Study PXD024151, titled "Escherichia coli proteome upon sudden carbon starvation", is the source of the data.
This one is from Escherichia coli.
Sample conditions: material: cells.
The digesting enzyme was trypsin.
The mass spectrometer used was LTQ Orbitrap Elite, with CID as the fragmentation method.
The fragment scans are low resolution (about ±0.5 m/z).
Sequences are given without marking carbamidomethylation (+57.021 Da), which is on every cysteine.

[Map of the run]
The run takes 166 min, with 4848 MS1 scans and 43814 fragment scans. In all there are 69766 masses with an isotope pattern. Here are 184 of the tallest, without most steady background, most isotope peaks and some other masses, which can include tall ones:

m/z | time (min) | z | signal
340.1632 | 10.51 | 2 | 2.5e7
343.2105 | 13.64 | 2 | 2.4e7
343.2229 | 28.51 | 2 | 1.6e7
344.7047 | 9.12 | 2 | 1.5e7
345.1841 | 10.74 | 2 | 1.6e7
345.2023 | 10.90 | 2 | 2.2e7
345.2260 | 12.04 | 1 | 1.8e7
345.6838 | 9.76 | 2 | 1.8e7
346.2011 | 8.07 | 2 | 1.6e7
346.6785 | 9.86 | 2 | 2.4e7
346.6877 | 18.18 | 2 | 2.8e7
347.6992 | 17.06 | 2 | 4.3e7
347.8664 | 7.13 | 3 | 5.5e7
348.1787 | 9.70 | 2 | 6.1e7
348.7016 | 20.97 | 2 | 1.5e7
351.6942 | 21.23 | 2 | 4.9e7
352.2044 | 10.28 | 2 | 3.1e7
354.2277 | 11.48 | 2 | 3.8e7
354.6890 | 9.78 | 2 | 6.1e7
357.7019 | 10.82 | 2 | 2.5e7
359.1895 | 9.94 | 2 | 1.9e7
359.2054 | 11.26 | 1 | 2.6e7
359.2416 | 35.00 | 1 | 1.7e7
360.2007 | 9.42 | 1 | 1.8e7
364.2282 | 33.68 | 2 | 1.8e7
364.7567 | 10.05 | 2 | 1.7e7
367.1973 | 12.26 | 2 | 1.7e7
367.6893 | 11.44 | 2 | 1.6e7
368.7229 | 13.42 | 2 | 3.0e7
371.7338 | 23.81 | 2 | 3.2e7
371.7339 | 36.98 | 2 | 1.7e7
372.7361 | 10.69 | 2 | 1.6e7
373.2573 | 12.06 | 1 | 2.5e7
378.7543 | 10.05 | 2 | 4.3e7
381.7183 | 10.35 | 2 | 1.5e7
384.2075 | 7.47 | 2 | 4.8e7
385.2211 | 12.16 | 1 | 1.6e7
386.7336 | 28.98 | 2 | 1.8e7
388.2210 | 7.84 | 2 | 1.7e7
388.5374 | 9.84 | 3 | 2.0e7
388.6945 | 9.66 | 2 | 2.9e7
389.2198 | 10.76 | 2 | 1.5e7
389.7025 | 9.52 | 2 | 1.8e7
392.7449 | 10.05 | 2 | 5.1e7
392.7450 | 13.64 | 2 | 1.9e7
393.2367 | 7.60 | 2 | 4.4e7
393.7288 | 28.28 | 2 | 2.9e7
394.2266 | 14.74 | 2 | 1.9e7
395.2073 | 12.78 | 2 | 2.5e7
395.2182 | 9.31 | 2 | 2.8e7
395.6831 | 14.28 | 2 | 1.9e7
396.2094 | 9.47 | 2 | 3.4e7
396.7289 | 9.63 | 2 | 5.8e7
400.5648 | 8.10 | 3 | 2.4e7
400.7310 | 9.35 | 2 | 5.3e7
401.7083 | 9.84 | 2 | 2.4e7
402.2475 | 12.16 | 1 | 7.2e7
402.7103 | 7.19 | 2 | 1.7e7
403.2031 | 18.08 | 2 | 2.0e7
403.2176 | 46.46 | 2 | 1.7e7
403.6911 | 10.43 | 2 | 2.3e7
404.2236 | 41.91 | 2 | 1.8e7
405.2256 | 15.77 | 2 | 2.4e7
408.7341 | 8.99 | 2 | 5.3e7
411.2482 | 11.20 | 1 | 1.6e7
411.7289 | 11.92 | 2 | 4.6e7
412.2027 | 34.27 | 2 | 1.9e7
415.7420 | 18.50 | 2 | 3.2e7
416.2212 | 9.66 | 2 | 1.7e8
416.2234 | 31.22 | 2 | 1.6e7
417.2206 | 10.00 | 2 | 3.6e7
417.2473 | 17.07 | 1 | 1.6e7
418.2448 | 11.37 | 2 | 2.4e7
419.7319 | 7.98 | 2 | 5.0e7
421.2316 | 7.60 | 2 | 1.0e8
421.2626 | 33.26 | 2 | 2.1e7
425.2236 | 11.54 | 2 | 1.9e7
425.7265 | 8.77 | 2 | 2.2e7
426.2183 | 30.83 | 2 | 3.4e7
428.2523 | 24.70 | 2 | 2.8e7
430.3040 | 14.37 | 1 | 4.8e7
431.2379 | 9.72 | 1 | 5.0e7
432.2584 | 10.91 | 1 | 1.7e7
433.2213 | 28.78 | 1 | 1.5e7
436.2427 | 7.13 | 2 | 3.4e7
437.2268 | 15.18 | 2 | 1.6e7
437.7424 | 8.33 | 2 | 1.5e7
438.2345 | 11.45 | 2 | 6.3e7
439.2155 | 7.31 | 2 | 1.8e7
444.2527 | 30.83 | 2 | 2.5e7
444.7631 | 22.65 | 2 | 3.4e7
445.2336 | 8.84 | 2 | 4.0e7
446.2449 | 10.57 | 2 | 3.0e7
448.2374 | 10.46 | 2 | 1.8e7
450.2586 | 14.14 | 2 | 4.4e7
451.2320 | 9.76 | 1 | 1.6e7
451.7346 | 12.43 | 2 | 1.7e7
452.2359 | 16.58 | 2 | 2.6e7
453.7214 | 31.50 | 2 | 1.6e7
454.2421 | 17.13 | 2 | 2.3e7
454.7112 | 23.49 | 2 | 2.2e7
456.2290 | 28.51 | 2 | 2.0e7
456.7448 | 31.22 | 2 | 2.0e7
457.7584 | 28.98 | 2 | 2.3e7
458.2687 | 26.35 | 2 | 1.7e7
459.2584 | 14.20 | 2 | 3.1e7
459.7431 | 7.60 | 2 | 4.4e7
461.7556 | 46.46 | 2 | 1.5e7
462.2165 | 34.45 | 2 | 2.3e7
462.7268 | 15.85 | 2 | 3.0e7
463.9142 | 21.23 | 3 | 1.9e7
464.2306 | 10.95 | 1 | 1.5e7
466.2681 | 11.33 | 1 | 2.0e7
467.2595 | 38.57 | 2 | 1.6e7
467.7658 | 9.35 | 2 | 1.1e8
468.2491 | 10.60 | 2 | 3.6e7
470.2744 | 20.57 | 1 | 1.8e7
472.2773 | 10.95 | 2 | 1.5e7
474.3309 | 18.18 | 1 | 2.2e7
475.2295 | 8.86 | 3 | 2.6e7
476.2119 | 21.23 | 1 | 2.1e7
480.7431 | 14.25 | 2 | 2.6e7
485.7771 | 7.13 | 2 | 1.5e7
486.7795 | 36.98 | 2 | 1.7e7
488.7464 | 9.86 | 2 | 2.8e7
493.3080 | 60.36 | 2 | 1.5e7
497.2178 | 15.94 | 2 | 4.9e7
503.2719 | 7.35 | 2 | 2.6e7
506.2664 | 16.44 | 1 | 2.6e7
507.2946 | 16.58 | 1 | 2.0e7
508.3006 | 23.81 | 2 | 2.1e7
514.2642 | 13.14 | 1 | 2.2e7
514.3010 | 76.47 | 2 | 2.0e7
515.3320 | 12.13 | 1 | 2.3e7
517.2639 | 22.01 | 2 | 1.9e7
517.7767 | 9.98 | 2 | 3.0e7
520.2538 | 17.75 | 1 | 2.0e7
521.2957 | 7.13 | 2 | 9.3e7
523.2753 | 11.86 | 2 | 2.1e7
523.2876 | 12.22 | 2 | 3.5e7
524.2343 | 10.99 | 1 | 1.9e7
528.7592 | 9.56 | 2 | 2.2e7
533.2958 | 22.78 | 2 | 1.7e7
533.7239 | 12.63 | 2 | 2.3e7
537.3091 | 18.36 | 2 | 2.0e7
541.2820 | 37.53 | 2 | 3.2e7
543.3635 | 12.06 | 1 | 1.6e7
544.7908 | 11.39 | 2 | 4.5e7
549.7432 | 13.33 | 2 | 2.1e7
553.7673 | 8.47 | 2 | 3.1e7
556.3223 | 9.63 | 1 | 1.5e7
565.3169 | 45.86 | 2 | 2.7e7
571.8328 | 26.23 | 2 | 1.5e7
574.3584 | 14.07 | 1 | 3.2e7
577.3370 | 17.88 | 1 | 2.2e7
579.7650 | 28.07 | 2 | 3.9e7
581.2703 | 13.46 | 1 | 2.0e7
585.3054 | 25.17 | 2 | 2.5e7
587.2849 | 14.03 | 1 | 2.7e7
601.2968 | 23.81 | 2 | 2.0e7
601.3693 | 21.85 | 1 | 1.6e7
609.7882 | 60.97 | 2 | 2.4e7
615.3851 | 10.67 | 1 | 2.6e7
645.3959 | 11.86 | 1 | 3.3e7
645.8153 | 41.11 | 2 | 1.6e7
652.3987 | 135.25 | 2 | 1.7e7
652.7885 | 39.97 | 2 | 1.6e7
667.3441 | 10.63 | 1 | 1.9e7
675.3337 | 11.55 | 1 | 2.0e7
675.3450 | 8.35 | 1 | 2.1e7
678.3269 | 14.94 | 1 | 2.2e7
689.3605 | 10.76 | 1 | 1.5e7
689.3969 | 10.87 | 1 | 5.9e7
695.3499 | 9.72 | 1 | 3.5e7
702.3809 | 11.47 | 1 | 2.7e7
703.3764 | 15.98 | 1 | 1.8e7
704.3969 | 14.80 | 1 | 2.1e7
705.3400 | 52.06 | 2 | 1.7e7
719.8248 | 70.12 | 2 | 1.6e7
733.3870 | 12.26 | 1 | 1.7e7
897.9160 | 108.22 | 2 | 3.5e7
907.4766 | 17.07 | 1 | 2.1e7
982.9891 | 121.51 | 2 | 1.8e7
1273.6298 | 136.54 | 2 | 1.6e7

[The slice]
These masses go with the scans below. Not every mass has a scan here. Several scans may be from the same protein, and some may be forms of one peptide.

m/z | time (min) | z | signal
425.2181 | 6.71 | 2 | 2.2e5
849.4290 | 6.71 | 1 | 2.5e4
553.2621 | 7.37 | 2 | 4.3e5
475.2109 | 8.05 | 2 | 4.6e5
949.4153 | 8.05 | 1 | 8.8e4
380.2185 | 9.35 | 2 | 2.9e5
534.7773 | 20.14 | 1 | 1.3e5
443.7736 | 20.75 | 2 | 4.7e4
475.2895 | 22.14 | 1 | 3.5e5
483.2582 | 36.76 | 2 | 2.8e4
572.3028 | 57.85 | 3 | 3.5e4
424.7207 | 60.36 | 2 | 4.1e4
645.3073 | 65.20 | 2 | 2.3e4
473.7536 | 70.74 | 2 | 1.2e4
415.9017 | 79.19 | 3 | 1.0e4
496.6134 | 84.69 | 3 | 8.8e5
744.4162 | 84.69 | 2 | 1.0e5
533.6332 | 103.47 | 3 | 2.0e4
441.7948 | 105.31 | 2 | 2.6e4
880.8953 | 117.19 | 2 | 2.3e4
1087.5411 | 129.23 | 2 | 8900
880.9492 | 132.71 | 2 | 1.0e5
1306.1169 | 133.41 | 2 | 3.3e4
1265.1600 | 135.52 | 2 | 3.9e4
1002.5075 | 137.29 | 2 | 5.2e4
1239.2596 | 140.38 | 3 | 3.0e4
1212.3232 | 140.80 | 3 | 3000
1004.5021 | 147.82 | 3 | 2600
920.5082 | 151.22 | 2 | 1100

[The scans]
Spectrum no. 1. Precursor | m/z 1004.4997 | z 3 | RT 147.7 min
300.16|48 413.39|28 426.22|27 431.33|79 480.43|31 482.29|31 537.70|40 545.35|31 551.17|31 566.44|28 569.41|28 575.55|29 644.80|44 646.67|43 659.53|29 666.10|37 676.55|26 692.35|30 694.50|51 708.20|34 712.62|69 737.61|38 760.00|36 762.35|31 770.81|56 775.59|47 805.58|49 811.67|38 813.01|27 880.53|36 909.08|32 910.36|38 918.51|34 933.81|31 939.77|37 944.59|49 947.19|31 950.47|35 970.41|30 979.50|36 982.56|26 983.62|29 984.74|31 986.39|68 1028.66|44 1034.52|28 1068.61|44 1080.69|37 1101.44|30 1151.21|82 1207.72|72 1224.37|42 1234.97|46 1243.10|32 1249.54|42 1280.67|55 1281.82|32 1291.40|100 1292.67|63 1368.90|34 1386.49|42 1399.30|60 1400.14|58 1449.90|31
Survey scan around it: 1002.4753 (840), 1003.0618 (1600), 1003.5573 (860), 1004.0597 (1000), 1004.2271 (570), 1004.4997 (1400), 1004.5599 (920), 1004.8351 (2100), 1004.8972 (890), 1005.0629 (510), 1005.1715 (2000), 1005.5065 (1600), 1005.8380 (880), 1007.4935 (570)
Best match: LTDTPAIVSTDADEMSTQMAKLFAAAGQK (confidence 90%)
Source protein: Chaperone protein HtpG (htpG, P0A6Z5)
Interpreted peaks:
413.39 → b4-H2O
431.33 → b4
545.35 → y6
692.35 → y7
712.62 → b7
805.58 → y8
811.67 → b8
933.81 → y9
982.56 → b10-NH3
1101.44 → y21 2+
1243.10 → y24 2+
1291.40 → y25 2+
1399.30 → y27 2+
1449.90 → y28 2+

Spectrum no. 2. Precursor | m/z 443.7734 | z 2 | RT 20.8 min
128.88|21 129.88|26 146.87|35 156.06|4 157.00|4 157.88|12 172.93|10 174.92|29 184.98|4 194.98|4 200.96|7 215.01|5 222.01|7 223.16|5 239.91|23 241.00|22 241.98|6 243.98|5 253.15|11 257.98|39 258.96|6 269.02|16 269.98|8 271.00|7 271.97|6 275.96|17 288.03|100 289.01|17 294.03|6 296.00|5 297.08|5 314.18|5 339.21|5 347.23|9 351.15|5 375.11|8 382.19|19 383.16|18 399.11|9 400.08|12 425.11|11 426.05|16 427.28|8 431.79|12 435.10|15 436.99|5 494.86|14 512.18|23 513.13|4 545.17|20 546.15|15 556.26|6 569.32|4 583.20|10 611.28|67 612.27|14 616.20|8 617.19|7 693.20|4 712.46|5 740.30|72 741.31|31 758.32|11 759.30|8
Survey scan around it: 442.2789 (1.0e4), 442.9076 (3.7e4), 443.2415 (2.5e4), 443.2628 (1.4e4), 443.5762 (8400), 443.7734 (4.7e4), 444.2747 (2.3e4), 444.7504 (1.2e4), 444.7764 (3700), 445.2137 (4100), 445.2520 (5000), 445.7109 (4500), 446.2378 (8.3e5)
Best match: LREIVEK (confidence 95%)
Source protein: Phosphoenolpyruvate-dependent phosphotransferase system (ptsP, P37177)
Interpreted peaks:
146.87 → y1
253.15 → b2-NH3
257.98 → y2-H2O
275.96 → y2
375.11 → y3
382.19 → b3-NH3
399.11 → b3
512.18 → b4
513.13 → b4 isotope
611.28 → b5
612.27 → b5 isotope
740.30 → b6
741.31 → b6 isotope

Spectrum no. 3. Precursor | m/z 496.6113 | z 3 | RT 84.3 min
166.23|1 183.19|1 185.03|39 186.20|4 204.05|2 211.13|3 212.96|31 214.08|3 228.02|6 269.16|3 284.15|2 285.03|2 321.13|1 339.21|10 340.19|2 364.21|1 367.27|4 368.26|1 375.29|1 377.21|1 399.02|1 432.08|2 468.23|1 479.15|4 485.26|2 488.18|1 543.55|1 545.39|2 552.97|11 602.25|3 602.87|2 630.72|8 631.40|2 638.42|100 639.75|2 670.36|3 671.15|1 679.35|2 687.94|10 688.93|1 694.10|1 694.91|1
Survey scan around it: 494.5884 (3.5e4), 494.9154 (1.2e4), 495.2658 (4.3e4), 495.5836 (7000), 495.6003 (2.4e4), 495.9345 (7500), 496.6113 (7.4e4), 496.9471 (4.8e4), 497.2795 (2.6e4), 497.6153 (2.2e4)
Best match: LNGVELLDKETTR (confidence 99%)
Source protein: LPS-assembly lipoprotein LptE (lptE, P0ADC1)
Interpreted peaks:
211.13 → b2-NH3
228.02 → b2
367.27 → b4-NH3
485.26 → a5
552.97 → y9 2+
602.25 → y10 2+
630.72 → y11 2+
687.94 → y12 2+

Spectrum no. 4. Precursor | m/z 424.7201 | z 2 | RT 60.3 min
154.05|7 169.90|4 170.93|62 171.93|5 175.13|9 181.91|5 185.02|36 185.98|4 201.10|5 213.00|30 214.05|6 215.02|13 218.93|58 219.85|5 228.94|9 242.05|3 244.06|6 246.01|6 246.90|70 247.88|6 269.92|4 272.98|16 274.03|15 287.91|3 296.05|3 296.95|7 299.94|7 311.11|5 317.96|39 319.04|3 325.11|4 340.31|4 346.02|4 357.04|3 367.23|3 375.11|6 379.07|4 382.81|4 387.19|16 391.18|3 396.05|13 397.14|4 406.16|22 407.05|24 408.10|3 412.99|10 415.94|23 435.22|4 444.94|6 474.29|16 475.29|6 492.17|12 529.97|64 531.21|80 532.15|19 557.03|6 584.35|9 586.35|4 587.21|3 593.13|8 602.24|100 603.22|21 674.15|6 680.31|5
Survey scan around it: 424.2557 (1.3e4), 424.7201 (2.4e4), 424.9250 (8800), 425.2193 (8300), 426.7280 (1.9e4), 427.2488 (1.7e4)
Best match: DMNITVR (confidence 90%)
Source protein: Porcine attaching-effacing associated protein Paa/adherence factor AdfO (paa, Q7DBL3)
Interpreted peaks:
175.13 → y1
218.93 → a2
228.94 → b2-H2O
246.90 → b2
375.11 → y3
415.94 → precursor-H2O 2+
474.29 → b4
475.29 → b4 isotope
584.35 → y5-H2O
602.24 → y5
603.22 → y5 isotope
674.15 → b6

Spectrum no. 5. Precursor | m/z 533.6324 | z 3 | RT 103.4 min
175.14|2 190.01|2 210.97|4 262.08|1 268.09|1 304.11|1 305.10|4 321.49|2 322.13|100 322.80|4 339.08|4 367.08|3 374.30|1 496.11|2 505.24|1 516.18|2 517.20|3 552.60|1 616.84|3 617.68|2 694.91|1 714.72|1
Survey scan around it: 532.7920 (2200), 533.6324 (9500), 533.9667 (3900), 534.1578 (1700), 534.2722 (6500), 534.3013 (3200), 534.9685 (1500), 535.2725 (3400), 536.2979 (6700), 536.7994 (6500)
Best match: LN[Ammonia-loss]GVELLDKETTRK (confidence 40%)
Source protein: LPS-assembly lipoprotein LptE (lptE, P0ADC1), if the peptide is right
Interpreted peaks:
210.97 → b2
305.10 → b6 2+
339.08 → a4
367.08 → b4
496.11 → b5
505.24 → y4
616.84 → y10 2+

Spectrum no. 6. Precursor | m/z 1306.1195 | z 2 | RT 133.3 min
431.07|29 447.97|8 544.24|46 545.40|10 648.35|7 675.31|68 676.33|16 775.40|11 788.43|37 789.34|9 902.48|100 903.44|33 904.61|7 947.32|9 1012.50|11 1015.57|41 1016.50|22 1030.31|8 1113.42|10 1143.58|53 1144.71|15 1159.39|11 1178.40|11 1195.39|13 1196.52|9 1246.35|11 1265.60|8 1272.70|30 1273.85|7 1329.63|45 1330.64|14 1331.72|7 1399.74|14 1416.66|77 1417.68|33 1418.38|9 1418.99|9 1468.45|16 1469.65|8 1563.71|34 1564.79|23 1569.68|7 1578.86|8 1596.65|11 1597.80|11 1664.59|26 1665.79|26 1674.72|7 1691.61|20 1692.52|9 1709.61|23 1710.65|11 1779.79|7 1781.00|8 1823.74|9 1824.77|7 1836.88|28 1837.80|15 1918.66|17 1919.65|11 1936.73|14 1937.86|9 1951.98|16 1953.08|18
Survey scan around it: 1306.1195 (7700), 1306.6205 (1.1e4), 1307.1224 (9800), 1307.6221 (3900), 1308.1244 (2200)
Best match: EVASLCDGDTFSGEQLNLMLQQR (confidence 99%)
Source protein: Putative Lon protease homolog (ycbZ, P75867)
Interpreted peaks:
431.07 → y3
544.24 → y4
545.40 → y4 isotope
675.31 → y5
676.33 → y5 isotope
775.40 → b7
788.43 → y6
789.34 → y6 isotope
902.48 → y7
903.44 → y7 isotope
947.32 → b9
1015.57 → y8
1016.50 → y8 isotope
1030.31 → b10-H2O
1113.42 → y19 2+
1143.58 → y9
1144.71 → y9 isotope
1195.39 → b11
1196.52 → b11 isotope
1272.70 → y10
1273.85 → y10 isotope
1329.63 → y11
1330.64 → y11 isotope
1399.74 → y12-NH3
1416.66 → y12
1417.68 → y12 isotope
1468.45 → b14
1563.71 → y13
1564.79 → y13 isotope
1596.65 → b15
1597.80 → b15 isotope
1691.61 → b16-H2O
1692.52 → b16-H2O isotope
1709.61 → b16
1710.65 → b16 isotope
1779.79 → y15
1823.74 → b17
1824.77 → b17 isotope
1836.88 → y16
1837.80 → y16 isotope
1936.73 → b18
1937.86 → b18 isotope
1951.98 → y17
1953.08 → y17 isotope

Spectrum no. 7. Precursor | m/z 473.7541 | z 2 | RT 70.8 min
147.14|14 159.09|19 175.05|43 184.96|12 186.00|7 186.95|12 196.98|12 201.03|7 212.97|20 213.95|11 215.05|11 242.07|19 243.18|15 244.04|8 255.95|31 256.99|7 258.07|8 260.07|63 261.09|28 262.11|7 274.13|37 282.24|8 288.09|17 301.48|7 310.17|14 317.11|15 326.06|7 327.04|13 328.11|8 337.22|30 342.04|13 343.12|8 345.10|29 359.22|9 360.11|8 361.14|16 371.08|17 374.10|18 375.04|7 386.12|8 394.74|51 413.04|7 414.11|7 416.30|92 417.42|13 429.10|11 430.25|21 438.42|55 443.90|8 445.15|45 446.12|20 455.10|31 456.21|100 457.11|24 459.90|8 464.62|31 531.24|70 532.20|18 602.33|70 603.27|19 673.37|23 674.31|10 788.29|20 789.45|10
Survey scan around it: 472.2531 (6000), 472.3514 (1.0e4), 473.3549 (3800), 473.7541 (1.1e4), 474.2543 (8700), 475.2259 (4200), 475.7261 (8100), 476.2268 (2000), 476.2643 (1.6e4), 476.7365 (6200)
Best match: ASDAADKLR (confidence 99%)
Source protein: Chaperone protein HtpG (htpG, P0A6Z5)
Interpreted peaks:
159.09 → b2
175.05 → y1
274.13 → b3
288.09 → y2
317.11 → a4
327.04 → b4-H2O
337.22 → y6 2+
345.10 → b4
394.74 → y7 2+
416.30 → y3
417.42 → y3 isotope
438.42 → y8 2+
464.62 → precursor-H2O 2+
531.24 → y4
532.20 → y4 isotope
602.33 → y5
603.27 → y5 isotope
673.37 → y6
674.31 → y6 isotope
788.29 → y7
789.45 → y7 isotope

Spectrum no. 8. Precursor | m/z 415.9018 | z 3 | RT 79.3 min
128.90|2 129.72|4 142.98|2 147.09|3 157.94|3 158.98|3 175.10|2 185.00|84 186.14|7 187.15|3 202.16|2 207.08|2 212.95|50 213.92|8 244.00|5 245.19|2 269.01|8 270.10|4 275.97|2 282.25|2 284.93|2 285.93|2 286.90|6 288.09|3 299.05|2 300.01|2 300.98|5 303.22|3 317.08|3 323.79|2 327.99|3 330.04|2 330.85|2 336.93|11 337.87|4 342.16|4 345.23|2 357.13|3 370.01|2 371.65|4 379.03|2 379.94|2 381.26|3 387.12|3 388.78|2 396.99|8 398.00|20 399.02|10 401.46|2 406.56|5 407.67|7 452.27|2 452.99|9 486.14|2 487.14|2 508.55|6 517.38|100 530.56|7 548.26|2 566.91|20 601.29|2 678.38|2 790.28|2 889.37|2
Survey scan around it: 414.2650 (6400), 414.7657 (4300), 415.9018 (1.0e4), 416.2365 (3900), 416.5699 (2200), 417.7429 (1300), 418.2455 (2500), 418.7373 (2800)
Best match: LVEFRDELPK (confidence 99%)
Source protein: Long-chain-fatty-acid--CoA ligase (fadD, P69451)
Interpreted peaks:
147.09 → y1
185.00 → a2
212.95 → b2
244.00 → y2
342.16 → b3
357.13 → y3
452.99 → y7 2+
486.14 → y4
517.38 → y8 2+
566.91 → y9 2+
601.29 → y5

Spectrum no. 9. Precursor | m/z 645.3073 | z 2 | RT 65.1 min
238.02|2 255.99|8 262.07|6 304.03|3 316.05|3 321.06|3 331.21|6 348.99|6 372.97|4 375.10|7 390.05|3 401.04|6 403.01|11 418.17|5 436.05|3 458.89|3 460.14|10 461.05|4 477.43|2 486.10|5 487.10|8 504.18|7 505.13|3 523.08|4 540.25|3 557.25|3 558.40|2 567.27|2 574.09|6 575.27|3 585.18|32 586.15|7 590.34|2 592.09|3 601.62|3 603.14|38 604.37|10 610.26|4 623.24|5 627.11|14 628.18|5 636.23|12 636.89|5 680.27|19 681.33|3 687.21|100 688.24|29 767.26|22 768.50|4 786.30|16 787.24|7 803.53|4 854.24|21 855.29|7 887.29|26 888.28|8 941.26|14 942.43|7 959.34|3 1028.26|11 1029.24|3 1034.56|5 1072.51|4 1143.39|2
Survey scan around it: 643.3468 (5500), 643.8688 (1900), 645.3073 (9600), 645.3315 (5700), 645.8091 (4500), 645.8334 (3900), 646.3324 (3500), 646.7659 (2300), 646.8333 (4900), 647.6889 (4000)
Best match: GGFSSSSGYELAK (confidence 99%)
Source protein: HTH-type transcriptional regulator EbgR (ebgR, P06846)
Interpreted peaks:
262.07 → b3
321.06 → a4
331.21 → y3
348.99 → b4
418.17 → b5-H2O
436.05 → b5
460.14 → y4
523.08 → b6
592.09 → b7-H2O
623.24 → y5
636.23 → precursor-H2O 2+
680.27 → y6
681.33 → y6 isotope
767.26 → y7
854.24 → y8
855.29 → y8 isotope
941.26 → y9 or b10-H2O
959.34 → b10
1028.26 → y10
1029.24 → y10 isotope
1143.39 → b12

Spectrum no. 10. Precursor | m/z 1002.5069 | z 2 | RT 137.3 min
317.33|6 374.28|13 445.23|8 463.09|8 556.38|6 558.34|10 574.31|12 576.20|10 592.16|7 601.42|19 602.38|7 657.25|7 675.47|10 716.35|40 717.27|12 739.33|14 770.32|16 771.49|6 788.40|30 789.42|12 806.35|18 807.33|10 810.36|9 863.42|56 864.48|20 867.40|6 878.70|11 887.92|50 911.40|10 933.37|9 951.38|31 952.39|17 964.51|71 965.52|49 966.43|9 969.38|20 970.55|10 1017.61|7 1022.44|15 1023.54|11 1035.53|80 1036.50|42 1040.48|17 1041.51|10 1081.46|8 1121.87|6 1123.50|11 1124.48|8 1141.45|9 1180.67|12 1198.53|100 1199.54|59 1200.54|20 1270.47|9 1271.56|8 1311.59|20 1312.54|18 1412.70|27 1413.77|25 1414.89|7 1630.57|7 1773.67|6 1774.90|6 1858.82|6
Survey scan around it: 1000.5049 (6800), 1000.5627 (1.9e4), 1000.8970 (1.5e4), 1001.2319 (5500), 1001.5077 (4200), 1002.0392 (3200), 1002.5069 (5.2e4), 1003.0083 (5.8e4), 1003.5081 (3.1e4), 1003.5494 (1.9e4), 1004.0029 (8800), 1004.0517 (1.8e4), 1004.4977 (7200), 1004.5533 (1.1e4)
Best match: TEPTYTLYATFDNIGGLK (confidence 99%)
Source protein: Intermembrane phospholipid transport system binding protein MlaD (mlaD, P64605)
Interpreted peaks:
317.33 → y3
374.28 → y4
574.31 → b5-H2O
592.16 → b5
601.42 → y6
602.38 → y6 isotope
716.35 → y7
717.27 → y7 isotope
788.40 → y14 2+ or b7-H2O
806.35 → b7
807.33 → b7 isotope
863.42 → y8
864.48 → y8 isotope
887.92 → y16 2+
951.38 → b8-H2O
952.39 → b8-H2O isotope
964.51 → y9
965.52 → y9 isotope
969.38 → b8
970.55 → b8 isotope
1017.61 → y10-H2O
1022.44 → b9-H2O
1023.54 → b9-H2O isotope
1035.53 → y10
1036.50 → y10 isotope
1040.48 → b9
1041.51 → b9 isotope
1123.50 → b10-H2O
1141.45 → b10
1198.53 → y11
1199.54 → y11 isotope
1270.47 → b11-H2O
1311.59 → y12
1312.54 → y12 isotope
1412.70 → y13
1413.77 → y13 isotope
1630.57 → b14

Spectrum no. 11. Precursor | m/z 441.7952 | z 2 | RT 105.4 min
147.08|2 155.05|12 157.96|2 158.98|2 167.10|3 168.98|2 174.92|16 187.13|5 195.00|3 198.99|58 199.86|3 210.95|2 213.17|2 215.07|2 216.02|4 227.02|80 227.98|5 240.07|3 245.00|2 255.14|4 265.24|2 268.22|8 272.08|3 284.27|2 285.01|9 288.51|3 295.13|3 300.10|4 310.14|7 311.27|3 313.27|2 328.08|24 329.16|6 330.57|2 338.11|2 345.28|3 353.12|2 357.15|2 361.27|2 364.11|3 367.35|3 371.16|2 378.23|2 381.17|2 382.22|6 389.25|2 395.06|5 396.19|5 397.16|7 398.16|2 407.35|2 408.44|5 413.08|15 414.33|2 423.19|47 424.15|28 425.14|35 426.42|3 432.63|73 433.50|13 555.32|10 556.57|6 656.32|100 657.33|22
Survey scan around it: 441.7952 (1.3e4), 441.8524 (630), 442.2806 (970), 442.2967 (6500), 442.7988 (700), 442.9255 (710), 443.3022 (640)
Best match: ILTIPGLR (confidence 85%); LITIAVPR (confidence 10%)
More than one peptide fits the precursor and some of the fragments.
Source protein: tRNA modification GTPase MnmE (mnmE, Q8XB41)
Interpreted peaks under the best match:
157.96 → y1-NH3
174.92 → y1
198.99 → a2
227.02 → b2
300.10 → a3
310.14 → b3-H2O
328.08 → b3
423.19 → b4-H2O
425.14 → y4-NH3
432.63 → precursor-H2O 2+
555.32 → y5
656.32 → y6
657.33 → y6 isotope

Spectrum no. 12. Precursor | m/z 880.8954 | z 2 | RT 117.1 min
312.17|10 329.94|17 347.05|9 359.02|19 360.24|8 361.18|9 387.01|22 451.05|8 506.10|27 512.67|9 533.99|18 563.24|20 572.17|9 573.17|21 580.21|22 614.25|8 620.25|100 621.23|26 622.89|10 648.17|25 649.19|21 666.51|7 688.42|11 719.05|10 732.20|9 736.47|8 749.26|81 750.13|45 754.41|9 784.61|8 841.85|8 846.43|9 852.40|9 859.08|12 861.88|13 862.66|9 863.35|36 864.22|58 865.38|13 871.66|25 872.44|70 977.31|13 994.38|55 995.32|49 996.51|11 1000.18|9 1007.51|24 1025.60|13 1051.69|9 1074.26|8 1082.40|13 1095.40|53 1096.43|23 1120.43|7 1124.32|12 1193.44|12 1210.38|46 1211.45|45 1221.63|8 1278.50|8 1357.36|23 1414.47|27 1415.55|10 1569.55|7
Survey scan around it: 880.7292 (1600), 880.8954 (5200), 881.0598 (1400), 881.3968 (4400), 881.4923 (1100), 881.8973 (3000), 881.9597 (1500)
Best match: QSMGFDTNMEGGFLAR (confidence 99%)
Source protein: tRNA modification GTPase MnmE (mnmE, Q8XB41)
Interpreted peaks:
329.94 → b3-NH3
347.05 → b3
359.02 → y3
387.01 → b4-NH3
506.10 → y4
533.99 → b5-NH3
563.24 → y5
620.25 → y6
621.23 → y6 isotope
648.17 → b6-H2O
732.20 → y7-NH3
749.26 → y7
750.13 → y7 isotope
864.22 → b8-NH3
865.38 → b8-NH3 isotope
871.66 → precursor-H2O 2+
977.31 → y9-NH3
994.38 → y9
1095.40 → y10
1096.43 → y10 isotope
1124.32 → b10-NH3
1193.44 → y11-NH3
1210.38 → y11
1357.36 → y12
1414.47 → y13
1415.55 → y13 isotope
1569.55 → b15-NH3

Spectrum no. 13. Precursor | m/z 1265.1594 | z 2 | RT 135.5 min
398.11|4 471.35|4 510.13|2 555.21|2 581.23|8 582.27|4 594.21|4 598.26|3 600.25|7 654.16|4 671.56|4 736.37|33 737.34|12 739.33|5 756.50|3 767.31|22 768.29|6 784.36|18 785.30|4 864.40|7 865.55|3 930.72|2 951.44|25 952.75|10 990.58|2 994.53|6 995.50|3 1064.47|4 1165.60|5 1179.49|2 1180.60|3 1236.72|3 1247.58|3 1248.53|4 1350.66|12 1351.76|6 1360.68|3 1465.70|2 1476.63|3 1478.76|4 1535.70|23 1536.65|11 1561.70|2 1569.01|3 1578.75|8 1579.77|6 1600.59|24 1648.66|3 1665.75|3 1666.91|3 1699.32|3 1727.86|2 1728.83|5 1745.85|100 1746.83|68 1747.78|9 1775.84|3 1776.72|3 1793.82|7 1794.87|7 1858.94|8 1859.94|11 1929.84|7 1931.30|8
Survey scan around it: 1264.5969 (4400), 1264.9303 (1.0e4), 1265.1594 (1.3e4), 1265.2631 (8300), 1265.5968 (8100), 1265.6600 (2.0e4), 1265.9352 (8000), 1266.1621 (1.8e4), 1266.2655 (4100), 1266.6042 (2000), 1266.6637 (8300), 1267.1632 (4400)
Best match: AWDNIALPIGQGQTISQPYMVAR (confidence 99%)
Source protein: Protein-L-isoaspartate O-methyltransferase (pcm, P0A7A6)
Interpreted peaks:
600.25 → b5
654.16 → b6-NH3
736.37 → y6
737.34 → y6 isotope
756.50 → a7
767.31 → b7-NH3
768.29 → b7-NH3 isotope
784.36 → b7
785.30 → b7 isotope
951.44 → y8
994.53 → b9
995.50 → b9 isotope
1064.47 → y9
1165.60 → y10
1179.49 → b11
1236.72 → b12
1350.66 → y12
1351.76 → y12 isotope
1465.70 → b14
1478.76 → y13
1535.70 → y14
1536.65 → y14 isotope
1561.70 → b15-NH3
1578.75 → b15
1579.77 → b15 isotope
1665.75 → b16
1666.91 → b16 isotope
1727.86 → y16-H2O
1728.83 → y16-NH3
1745.85 → y16
1746.83 → y16 isotope
1775.84 → b17-H2O
1776.72 → b17-H2O isotope
1793.82 → b17
1794.87 → b17 isotope
1858.94 → y17
1859.94 → y17 isotope
1929.84 → y18

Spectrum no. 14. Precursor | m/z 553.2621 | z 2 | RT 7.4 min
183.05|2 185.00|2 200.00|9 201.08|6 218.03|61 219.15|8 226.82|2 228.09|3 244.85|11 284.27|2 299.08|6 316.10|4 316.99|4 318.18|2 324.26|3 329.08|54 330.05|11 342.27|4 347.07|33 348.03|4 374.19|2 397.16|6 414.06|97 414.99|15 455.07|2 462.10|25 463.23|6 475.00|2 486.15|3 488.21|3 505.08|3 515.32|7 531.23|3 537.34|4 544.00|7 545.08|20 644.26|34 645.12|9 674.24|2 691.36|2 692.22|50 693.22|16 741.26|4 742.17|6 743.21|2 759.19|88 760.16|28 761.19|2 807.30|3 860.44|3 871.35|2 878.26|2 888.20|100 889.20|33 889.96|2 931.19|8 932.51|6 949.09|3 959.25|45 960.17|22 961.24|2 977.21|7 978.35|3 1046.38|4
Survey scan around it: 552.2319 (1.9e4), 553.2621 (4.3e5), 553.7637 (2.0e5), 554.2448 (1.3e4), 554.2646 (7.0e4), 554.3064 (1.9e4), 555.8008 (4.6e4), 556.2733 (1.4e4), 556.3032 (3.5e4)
Best match: RAADTEDEAK (confidence 99%)
Source protein: Chaperone protein HtpG (htpG, P0A6Z5)
Interpreted peaks:
200.00 → a2 or y2-H2O
218.03 → y2
228.09 → b2
299.08 → b3
329.08 → y3-H2O
347.07 → y3
397.16 → b4-NH3
414.06 → b4
414.99 → b4 isotope
462.10 → y4
463.23 → y4 isotope
545.08 → precursor-NH3 2+
644.26 → b6
645.12 → b6 isotope
674.24 → y6-H2O
692.22 → y6
693.22 → y6 isotope
741.26 → b7-H2O
742.17 → b7-NH3
743.21 → b7-NH3 isotope
759.19 → b7
760.16 → b7 isotope
807.30 → y7
878.26 → y8
888.20 → b8
889.20 → b8 isotope
931.19 → y9-H2O
959.25 → b9
960.17 → b9 isotope

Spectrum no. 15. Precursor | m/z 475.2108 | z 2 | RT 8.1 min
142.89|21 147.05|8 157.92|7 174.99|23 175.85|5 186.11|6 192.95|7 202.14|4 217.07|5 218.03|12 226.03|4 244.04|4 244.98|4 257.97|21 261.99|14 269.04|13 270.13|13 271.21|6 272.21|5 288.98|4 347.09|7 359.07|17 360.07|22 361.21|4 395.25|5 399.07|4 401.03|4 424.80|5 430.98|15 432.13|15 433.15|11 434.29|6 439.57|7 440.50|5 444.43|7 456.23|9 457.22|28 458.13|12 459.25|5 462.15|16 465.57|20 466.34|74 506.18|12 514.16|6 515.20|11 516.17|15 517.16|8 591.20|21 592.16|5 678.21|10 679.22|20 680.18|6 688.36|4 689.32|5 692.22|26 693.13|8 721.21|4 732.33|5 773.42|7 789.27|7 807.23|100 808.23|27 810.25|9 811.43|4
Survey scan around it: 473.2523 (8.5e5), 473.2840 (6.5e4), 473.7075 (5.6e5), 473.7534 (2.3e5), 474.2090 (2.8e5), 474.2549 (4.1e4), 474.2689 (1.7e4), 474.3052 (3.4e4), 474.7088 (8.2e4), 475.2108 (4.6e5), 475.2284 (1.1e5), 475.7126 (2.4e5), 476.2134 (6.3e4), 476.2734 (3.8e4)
Relative to scan 14, this peptide measures about 156.10 Da lighter. Recurring here: that scan's y2, y3, y4, y6 and y7. Shifted by that mass: that scan's b3 to 142.89 (b2 here), b4 to 257.97 (b3 here), b8 to 732.33 (b7 here).
Best match: AADTEDEAK (confidence 99%)
Source protein: Chaperone protein HtpG (htpG, P0A6Z5)
Interpreted peaks:
142.89 → b2
147.05 → y1
218.03 → y2
257.97 → b3
347.09 → y3
359.07 → b4
439.57 → y8 2+
462.15 → y4
466.34 → precursor-H2O 2+
591.20 → y5
592.16 → y5 isotope
692.22 → y6
693.13 → y6 isotope
732.33 → b7
789.27 → y7-H2O
807.23 → y7
808.23 → y7 isotope

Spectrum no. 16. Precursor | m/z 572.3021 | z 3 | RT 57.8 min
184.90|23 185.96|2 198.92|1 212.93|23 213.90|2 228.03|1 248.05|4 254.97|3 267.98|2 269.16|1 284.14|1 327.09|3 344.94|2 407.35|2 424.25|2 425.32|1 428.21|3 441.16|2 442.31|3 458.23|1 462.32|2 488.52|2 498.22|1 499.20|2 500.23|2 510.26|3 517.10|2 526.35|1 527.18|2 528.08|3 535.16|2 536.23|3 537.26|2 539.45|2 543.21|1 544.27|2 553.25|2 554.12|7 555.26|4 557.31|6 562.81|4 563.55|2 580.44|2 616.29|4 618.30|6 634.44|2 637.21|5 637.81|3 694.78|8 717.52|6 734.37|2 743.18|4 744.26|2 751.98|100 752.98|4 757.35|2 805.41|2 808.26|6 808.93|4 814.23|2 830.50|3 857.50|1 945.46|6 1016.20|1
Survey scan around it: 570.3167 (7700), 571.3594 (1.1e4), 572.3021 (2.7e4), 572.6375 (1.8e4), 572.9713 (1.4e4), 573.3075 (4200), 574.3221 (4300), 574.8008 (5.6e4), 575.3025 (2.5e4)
Best match: VLNDDPTLNVKEETK (confidence 99%)
Source protein: HTH-type transcriptional regulator EbgR (ebgR, P06846)
Interpreted peaks:
184.90 → a2
212.93 → b2
248.05 → y2
327.09 → b3
442.31 → b4
557.31 → b5
616.29 → y5-H2O
694.78 → y12 2+
751.98 → y13 2+
808.26 → y14 2+

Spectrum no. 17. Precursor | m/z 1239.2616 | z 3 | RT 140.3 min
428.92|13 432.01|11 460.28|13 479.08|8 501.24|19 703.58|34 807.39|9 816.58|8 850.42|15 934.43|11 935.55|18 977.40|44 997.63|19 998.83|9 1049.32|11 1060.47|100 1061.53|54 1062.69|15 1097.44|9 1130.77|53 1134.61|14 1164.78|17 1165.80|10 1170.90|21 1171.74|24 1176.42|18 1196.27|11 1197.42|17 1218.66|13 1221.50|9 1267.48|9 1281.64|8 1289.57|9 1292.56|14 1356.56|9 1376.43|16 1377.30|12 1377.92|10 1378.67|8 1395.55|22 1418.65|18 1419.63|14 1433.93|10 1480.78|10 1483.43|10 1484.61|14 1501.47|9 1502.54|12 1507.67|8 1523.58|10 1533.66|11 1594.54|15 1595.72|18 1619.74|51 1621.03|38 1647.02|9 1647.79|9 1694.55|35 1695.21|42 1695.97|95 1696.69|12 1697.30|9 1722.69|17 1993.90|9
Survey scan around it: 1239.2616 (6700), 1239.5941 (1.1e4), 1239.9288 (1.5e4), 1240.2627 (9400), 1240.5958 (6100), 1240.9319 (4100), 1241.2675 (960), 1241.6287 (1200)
Best match: DLVPDTDSYQEIFAQPHLIDENDPLFSDTQPR (confidence 99%)
Source protein: Putative Lon protease homolog (ycbZ, P75867)
Interpreted peaks:
501.24 → y4
850.42 → y7
997.63 → y17 2+
1060.47 → y9
1134.61 → b10
1170.90 → y20 2+
1289.57 → y11
1418.65 → y12
1419.63 → y12 isotope
1433.93 → b25 2+
1480.78 → y25 2+
1507.67 → b26 2+
1523.58 → b13
1533.66 → y13
1695.21 → y29 2+
1722.69 → b15 or b30 2+
1993.90 → y17

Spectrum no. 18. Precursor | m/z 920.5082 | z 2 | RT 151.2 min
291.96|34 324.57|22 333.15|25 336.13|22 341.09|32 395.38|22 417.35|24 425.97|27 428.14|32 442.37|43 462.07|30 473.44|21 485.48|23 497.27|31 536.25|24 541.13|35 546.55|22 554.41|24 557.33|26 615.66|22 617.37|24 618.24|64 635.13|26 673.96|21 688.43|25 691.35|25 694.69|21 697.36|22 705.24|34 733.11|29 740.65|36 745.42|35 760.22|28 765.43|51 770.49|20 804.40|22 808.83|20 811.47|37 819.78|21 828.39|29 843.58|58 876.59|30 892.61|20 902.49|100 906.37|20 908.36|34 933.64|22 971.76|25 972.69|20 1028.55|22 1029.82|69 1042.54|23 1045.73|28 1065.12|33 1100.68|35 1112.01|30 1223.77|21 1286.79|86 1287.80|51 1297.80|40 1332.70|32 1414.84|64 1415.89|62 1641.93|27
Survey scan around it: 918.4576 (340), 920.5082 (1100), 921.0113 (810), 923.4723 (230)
Best match: AQLLGAWAGELLAEELR (confidence 99%)
Source protein: tRNA modification GTPase MnmE (mnmE, Q8XB41)
Interpreted peaks:
417.35 → y3
546.55 → y4
554.41 → b6
617.37 → y5
635.13 → y11-H2O 2+
740.65 → b7
811.47 → b8
843.58 → y7
1029.82 → y9
1100.68 → y10
1223.77 → b12
1286.79 → y11
1287.80 → y11 isotope
1414.84 → y13
1415.89 → y13 isotope

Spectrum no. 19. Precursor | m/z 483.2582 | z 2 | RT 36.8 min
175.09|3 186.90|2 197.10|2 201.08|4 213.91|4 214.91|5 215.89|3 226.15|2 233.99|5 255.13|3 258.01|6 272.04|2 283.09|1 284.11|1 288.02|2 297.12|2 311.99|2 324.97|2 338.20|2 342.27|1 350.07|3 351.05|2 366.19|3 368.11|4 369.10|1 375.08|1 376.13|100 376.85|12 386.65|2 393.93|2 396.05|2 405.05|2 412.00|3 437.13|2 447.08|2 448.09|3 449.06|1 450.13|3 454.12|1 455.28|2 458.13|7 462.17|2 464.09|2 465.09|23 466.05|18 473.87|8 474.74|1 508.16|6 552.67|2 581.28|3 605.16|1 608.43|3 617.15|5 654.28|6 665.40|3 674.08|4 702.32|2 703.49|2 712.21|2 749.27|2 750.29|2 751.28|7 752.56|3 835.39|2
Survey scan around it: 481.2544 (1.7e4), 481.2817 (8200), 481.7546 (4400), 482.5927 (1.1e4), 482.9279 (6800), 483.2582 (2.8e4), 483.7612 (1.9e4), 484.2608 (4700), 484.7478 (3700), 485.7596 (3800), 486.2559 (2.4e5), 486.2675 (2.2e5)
Best match: VDPPVPGER (confidence 98%)
Source protein: Peptidoglycan D,D-transpeptidase FtsI (ftsI, P0AD69)
Interpreted peaks:
175.09 → y1
214.91 → b2
311.99 → b3
376.13 → y7 2+
458.13 → y4
473.87 → precursor-H2O 2+
508.16 → b5
654.28 → y6
751.28 → y7

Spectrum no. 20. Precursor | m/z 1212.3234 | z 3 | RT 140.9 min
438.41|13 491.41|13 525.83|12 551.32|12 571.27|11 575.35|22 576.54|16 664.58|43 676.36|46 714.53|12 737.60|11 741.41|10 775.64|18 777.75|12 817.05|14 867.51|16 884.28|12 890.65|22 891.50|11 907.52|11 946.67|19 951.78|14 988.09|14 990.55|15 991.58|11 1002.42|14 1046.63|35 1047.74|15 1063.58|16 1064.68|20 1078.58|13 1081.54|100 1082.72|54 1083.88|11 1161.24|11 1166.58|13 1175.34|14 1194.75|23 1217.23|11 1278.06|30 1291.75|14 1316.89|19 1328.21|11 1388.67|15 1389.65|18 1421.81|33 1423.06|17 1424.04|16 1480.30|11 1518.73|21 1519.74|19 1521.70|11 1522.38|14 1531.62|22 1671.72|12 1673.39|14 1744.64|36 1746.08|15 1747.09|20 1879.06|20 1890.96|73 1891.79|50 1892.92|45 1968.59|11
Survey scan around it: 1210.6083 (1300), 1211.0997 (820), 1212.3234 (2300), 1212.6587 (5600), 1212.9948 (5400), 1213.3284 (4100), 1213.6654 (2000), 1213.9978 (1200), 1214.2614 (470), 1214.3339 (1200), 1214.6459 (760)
Best match: ITLQNGKLNVPENPIIPYIEGDGIGVDVTPAM[Oxidation]LK (confidence 90%)
Source protein: Isocitrate dehydrogenase [NADP] (icd, P08200)
Interpreted peaks:
438.41 → b4-H2O
575.35 → y5
676.36 → y6
775.64 → y7
890.65 → y8
891.50 → y8 isotope
1002.42 → y19 2+
1046.63 → y10
1047.74 → y10 isotope
1063.58 → b10-H2O
1064.68 → b10-NH3
1081.54 → b10
1082.72 → b10 isotope
1278.06 → y24 2+
1388.67 → y14
1421.81 → b13
1480.30 → b28 2+
1518.73 → b14
1519.74 → b14 isotope
1890.96 → y18
1891.79 → y18 isotope

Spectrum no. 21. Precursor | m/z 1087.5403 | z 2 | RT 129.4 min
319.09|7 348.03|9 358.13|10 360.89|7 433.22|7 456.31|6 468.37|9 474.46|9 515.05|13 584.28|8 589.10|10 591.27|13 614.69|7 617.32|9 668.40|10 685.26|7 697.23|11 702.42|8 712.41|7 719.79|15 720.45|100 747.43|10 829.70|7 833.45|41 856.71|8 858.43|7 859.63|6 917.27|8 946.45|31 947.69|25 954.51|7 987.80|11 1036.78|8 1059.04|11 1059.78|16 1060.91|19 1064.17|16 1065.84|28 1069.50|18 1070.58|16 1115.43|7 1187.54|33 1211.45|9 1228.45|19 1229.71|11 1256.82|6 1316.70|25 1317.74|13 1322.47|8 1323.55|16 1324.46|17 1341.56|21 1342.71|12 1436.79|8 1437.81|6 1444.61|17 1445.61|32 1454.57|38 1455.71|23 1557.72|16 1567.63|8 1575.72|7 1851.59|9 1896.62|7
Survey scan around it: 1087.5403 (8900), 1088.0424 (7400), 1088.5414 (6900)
Best match: MQDEILQEQILIETEGER (confidence 99%)
Source protein: Putative Lon protease homolog (ycbZ, P75867)
Interpreted peaks:
358.13 → b3-NH3
360.89 → y3
589.10 → a5
591.27 → y5
617.32 → b5
702.42 → a6 or y6-H2O
712.41 → b6-H2O
720.45 → y6
833.45 → y7
858.43 → b7
946.45 → y8
1115.43 → b9
1187.54 → y10
1211.45 → b10-NH3
1228.45 → b10
1316.70 → y11
1317.74 → y11 isotope
1323.55 → b11-H2O
1324.46 → b11-NH3
1341.56 → b11
1342.71 → b11 isotope
1436.79 → b12-H2O
1444.61 → y12
1454.57 → b12
1455.71 → b12 isotope
1557.72 → y13

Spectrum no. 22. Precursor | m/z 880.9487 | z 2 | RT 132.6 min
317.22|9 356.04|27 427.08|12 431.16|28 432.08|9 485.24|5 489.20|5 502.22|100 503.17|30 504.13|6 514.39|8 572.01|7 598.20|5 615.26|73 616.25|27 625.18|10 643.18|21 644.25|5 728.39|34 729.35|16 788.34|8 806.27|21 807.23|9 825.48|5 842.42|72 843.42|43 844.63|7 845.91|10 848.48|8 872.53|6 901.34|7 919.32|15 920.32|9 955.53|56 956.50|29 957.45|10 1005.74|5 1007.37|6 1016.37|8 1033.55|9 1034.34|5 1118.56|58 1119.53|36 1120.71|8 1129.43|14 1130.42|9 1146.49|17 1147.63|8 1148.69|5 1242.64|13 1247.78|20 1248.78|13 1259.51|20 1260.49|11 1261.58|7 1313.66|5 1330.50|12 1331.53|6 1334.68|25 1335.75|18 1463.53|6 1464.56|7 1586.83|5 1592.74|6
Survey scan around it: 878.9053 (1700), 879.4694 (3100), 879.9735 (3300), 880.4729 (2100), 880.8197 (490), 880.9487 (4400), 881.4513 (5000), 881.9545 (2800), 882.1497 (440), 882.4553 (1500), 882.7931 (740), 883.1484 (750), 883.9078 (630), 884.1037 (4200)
Best match: APEESEYLNLIANAAR (confidence 99%)
Source protein: Putative Lon protease homolog (ycbZ, P75867)
Interpreted peaks:
317.22 → y3
427.08 → b4
431.16 → y4
432.08 → y4 isotope
485.24 → y5-NH3
502.22 → y5
503.17 → y5 isotope
598.20 → y6-NH3
615.26 → y6
616.25 → y6 isotope
625.18 → b6-H2O
643.18 → b6
644.25 → b6 isotope
728.39 → y7
729.35 → y7 isotope
788.34 → b7-H2O
806.27 → b7
807.23 → b7 isotope
825.48 → y8-NH3
842.42 → y8
843.42 → y8 isotope
845.91 → y15 2+
901.34 → b8-H2O
919.32 → b8
920.32 → b8 isotope
955.53 → y9
956.50 → y9 isotope
1016.37 → b9-NH3
1118.56 → y10
1119.53 → y10 isotope
1129.43 → b10-NH3
1130.42 → b10-NH3 isotope
1146.49 → b10
1147.63 → b10 isotope
1247.78 → y11
1248.78 → y11 isotope
1259.51 → b11
1260.49 → b11 isotope
1313.66 → b12-NH3
1330.50 → b12
1331.53 → b12 isotope
1334.68 → y12
1335.75 → y12 isotope
1586.83 → b15
1592.74 → y14

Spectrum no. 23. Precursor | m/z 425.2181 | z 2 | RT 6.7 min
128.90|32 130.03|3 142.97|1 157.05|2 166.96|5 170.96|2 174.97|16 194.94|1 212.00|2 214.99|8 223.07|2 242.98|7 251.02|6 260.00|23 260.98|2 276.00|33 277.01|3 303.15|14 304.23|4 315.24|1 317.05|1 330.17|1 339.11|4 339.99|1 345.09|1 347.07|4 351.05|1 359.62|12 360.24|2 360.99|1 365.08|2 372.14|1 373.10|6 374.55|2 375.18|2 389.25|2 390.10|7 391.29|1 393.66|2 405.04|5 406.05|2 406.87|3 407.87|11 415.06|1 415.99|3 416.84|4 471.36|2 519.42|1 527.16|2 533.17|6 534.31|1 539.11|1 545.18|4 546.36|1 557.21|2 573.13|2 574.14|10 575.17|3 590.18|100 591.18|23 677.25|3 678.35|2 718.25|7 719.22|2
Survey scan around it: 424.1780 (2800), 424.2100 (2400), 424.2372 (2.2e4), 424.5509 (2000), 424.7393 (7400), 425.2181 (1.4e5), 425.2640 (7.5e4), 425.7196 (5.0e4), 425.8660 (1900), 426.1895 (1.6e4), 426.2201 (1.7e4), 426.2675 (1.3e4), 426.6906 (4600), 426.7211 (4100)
Best match: MKGQETR (confidence 99%)
Source protein: Chaperone protein HtpG (htpG, P0A6Z5)
Interpreted peaks:
174.97 → y1
242.98 → b2-NH3
260.00 → b2
276.00 → y2
359.62 → y6 2+
405.04 → y3
406.05 → y3 isotope
533.17 → y4
534.31 → y4 isotope
574.14 → b5
575.17 → b5 isotope
590.18 → y5
591.18 → y5 isotope
718.25 → y6
719.22 → y6 isotope

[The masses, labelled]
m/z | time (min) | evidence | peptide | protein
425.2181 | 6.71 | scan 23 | MKGQETR | htpG
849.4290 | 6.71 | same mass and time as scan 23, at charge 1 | MKGQETR | htpG
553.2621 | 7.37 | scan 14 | RAADTEDEAK | htpG
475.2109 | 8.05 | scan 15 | AADTEDEAK | htpG
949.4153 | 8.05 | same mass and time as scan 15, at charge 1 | AADTEDEAK | htpG
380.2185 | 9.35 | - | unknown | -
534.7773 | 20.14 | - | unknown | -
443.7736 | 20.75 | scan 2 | LREIVEK | ptsP
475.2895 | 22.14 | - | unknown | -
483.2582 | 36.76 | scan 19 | VDPPVPGER | ftsI
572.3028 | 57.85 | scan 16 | VLNDDPTLNVKEETK | ebgR
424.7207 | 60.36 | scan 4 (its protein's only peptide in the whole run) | DMNITVR | paa (rests on one peptide)
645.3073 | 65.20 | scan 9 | GGFSSSSGYELAK | ebgR
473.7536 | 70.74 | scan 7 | ASDAADKLR | htpG
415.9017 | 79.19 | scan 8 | LVEFRDELPK | fadD
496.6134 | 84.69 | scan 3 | LNGVELLDKETTR | lptE
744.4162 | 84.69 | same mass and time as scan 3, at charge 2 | LNGVELLDKETTR | lptE
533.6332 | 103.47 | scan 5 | LN[Ammonia-loss]GVELLDKETTRK (only a guess) | lptE, if the peptide is right
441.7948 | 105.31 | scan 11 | ILTIPGLR | mnmE
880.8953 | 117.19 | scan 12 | QSMGFDTNMEGGFLAR | mnmE
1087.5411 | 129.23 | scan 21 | MQDEILQEQILIETEGER | ycbZ
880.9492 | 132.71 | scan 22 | APEESEYLNLIANAAR | ycbZ
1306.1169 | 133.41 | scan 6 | EVASLCDGDTFSGEQLNLMLQQR | ycbZ
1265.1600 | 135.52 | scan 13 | AWDNIALPIGQGQTISQPYMVAR | pcm
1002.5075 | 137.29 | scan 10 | TEPTYTLYATFDNIGGLK | mlaD
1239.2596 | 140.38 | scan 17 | DLVPDTDSYQEIFAQPHLIDENDPLFSDTQPR | ycbZ
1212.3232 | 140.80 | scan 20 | ITLQNGKLNVPENPIIPYIEGDGIGVDVTPAM[Oxidation]LK | icd
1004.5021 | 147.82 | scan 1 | LTDTPAIVSTDADEMSTQMAKLFAAAGQK | htpG
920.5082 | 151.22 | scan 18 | AQLLGAWAGELLAEELR | mnmE

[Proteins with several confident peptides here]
- Scans 1, 7, 14, 15 and 23: 5 peptides of Chaperone protein HtpG (htpG, P0A6Z5). These scans cover residues 1-7, 39-47, 532-560 and 579-588 of its 624 residues.
- Scans 6, 17, 21 and 22: 4 peptides of Putative Lon protease homolog (ycbZ, P75867). These scans cover residues 10-41, 63-78, 298-320 and 331-348 of its 586 residues.
- Scans 9 and 16: 2 peptides of HTH-type transcriptional regulator EbgR (ebgR, P06846). These scans cover residues 21-35 and 214-226 of its 327 residues.
- Scans 11, 12 and 18: 3 peptides of tRNA modification GTPase MnmE (mnmE, Q8XB41). These scans cover residues 97-104, 374-389 and 408-424 of its 454 residues.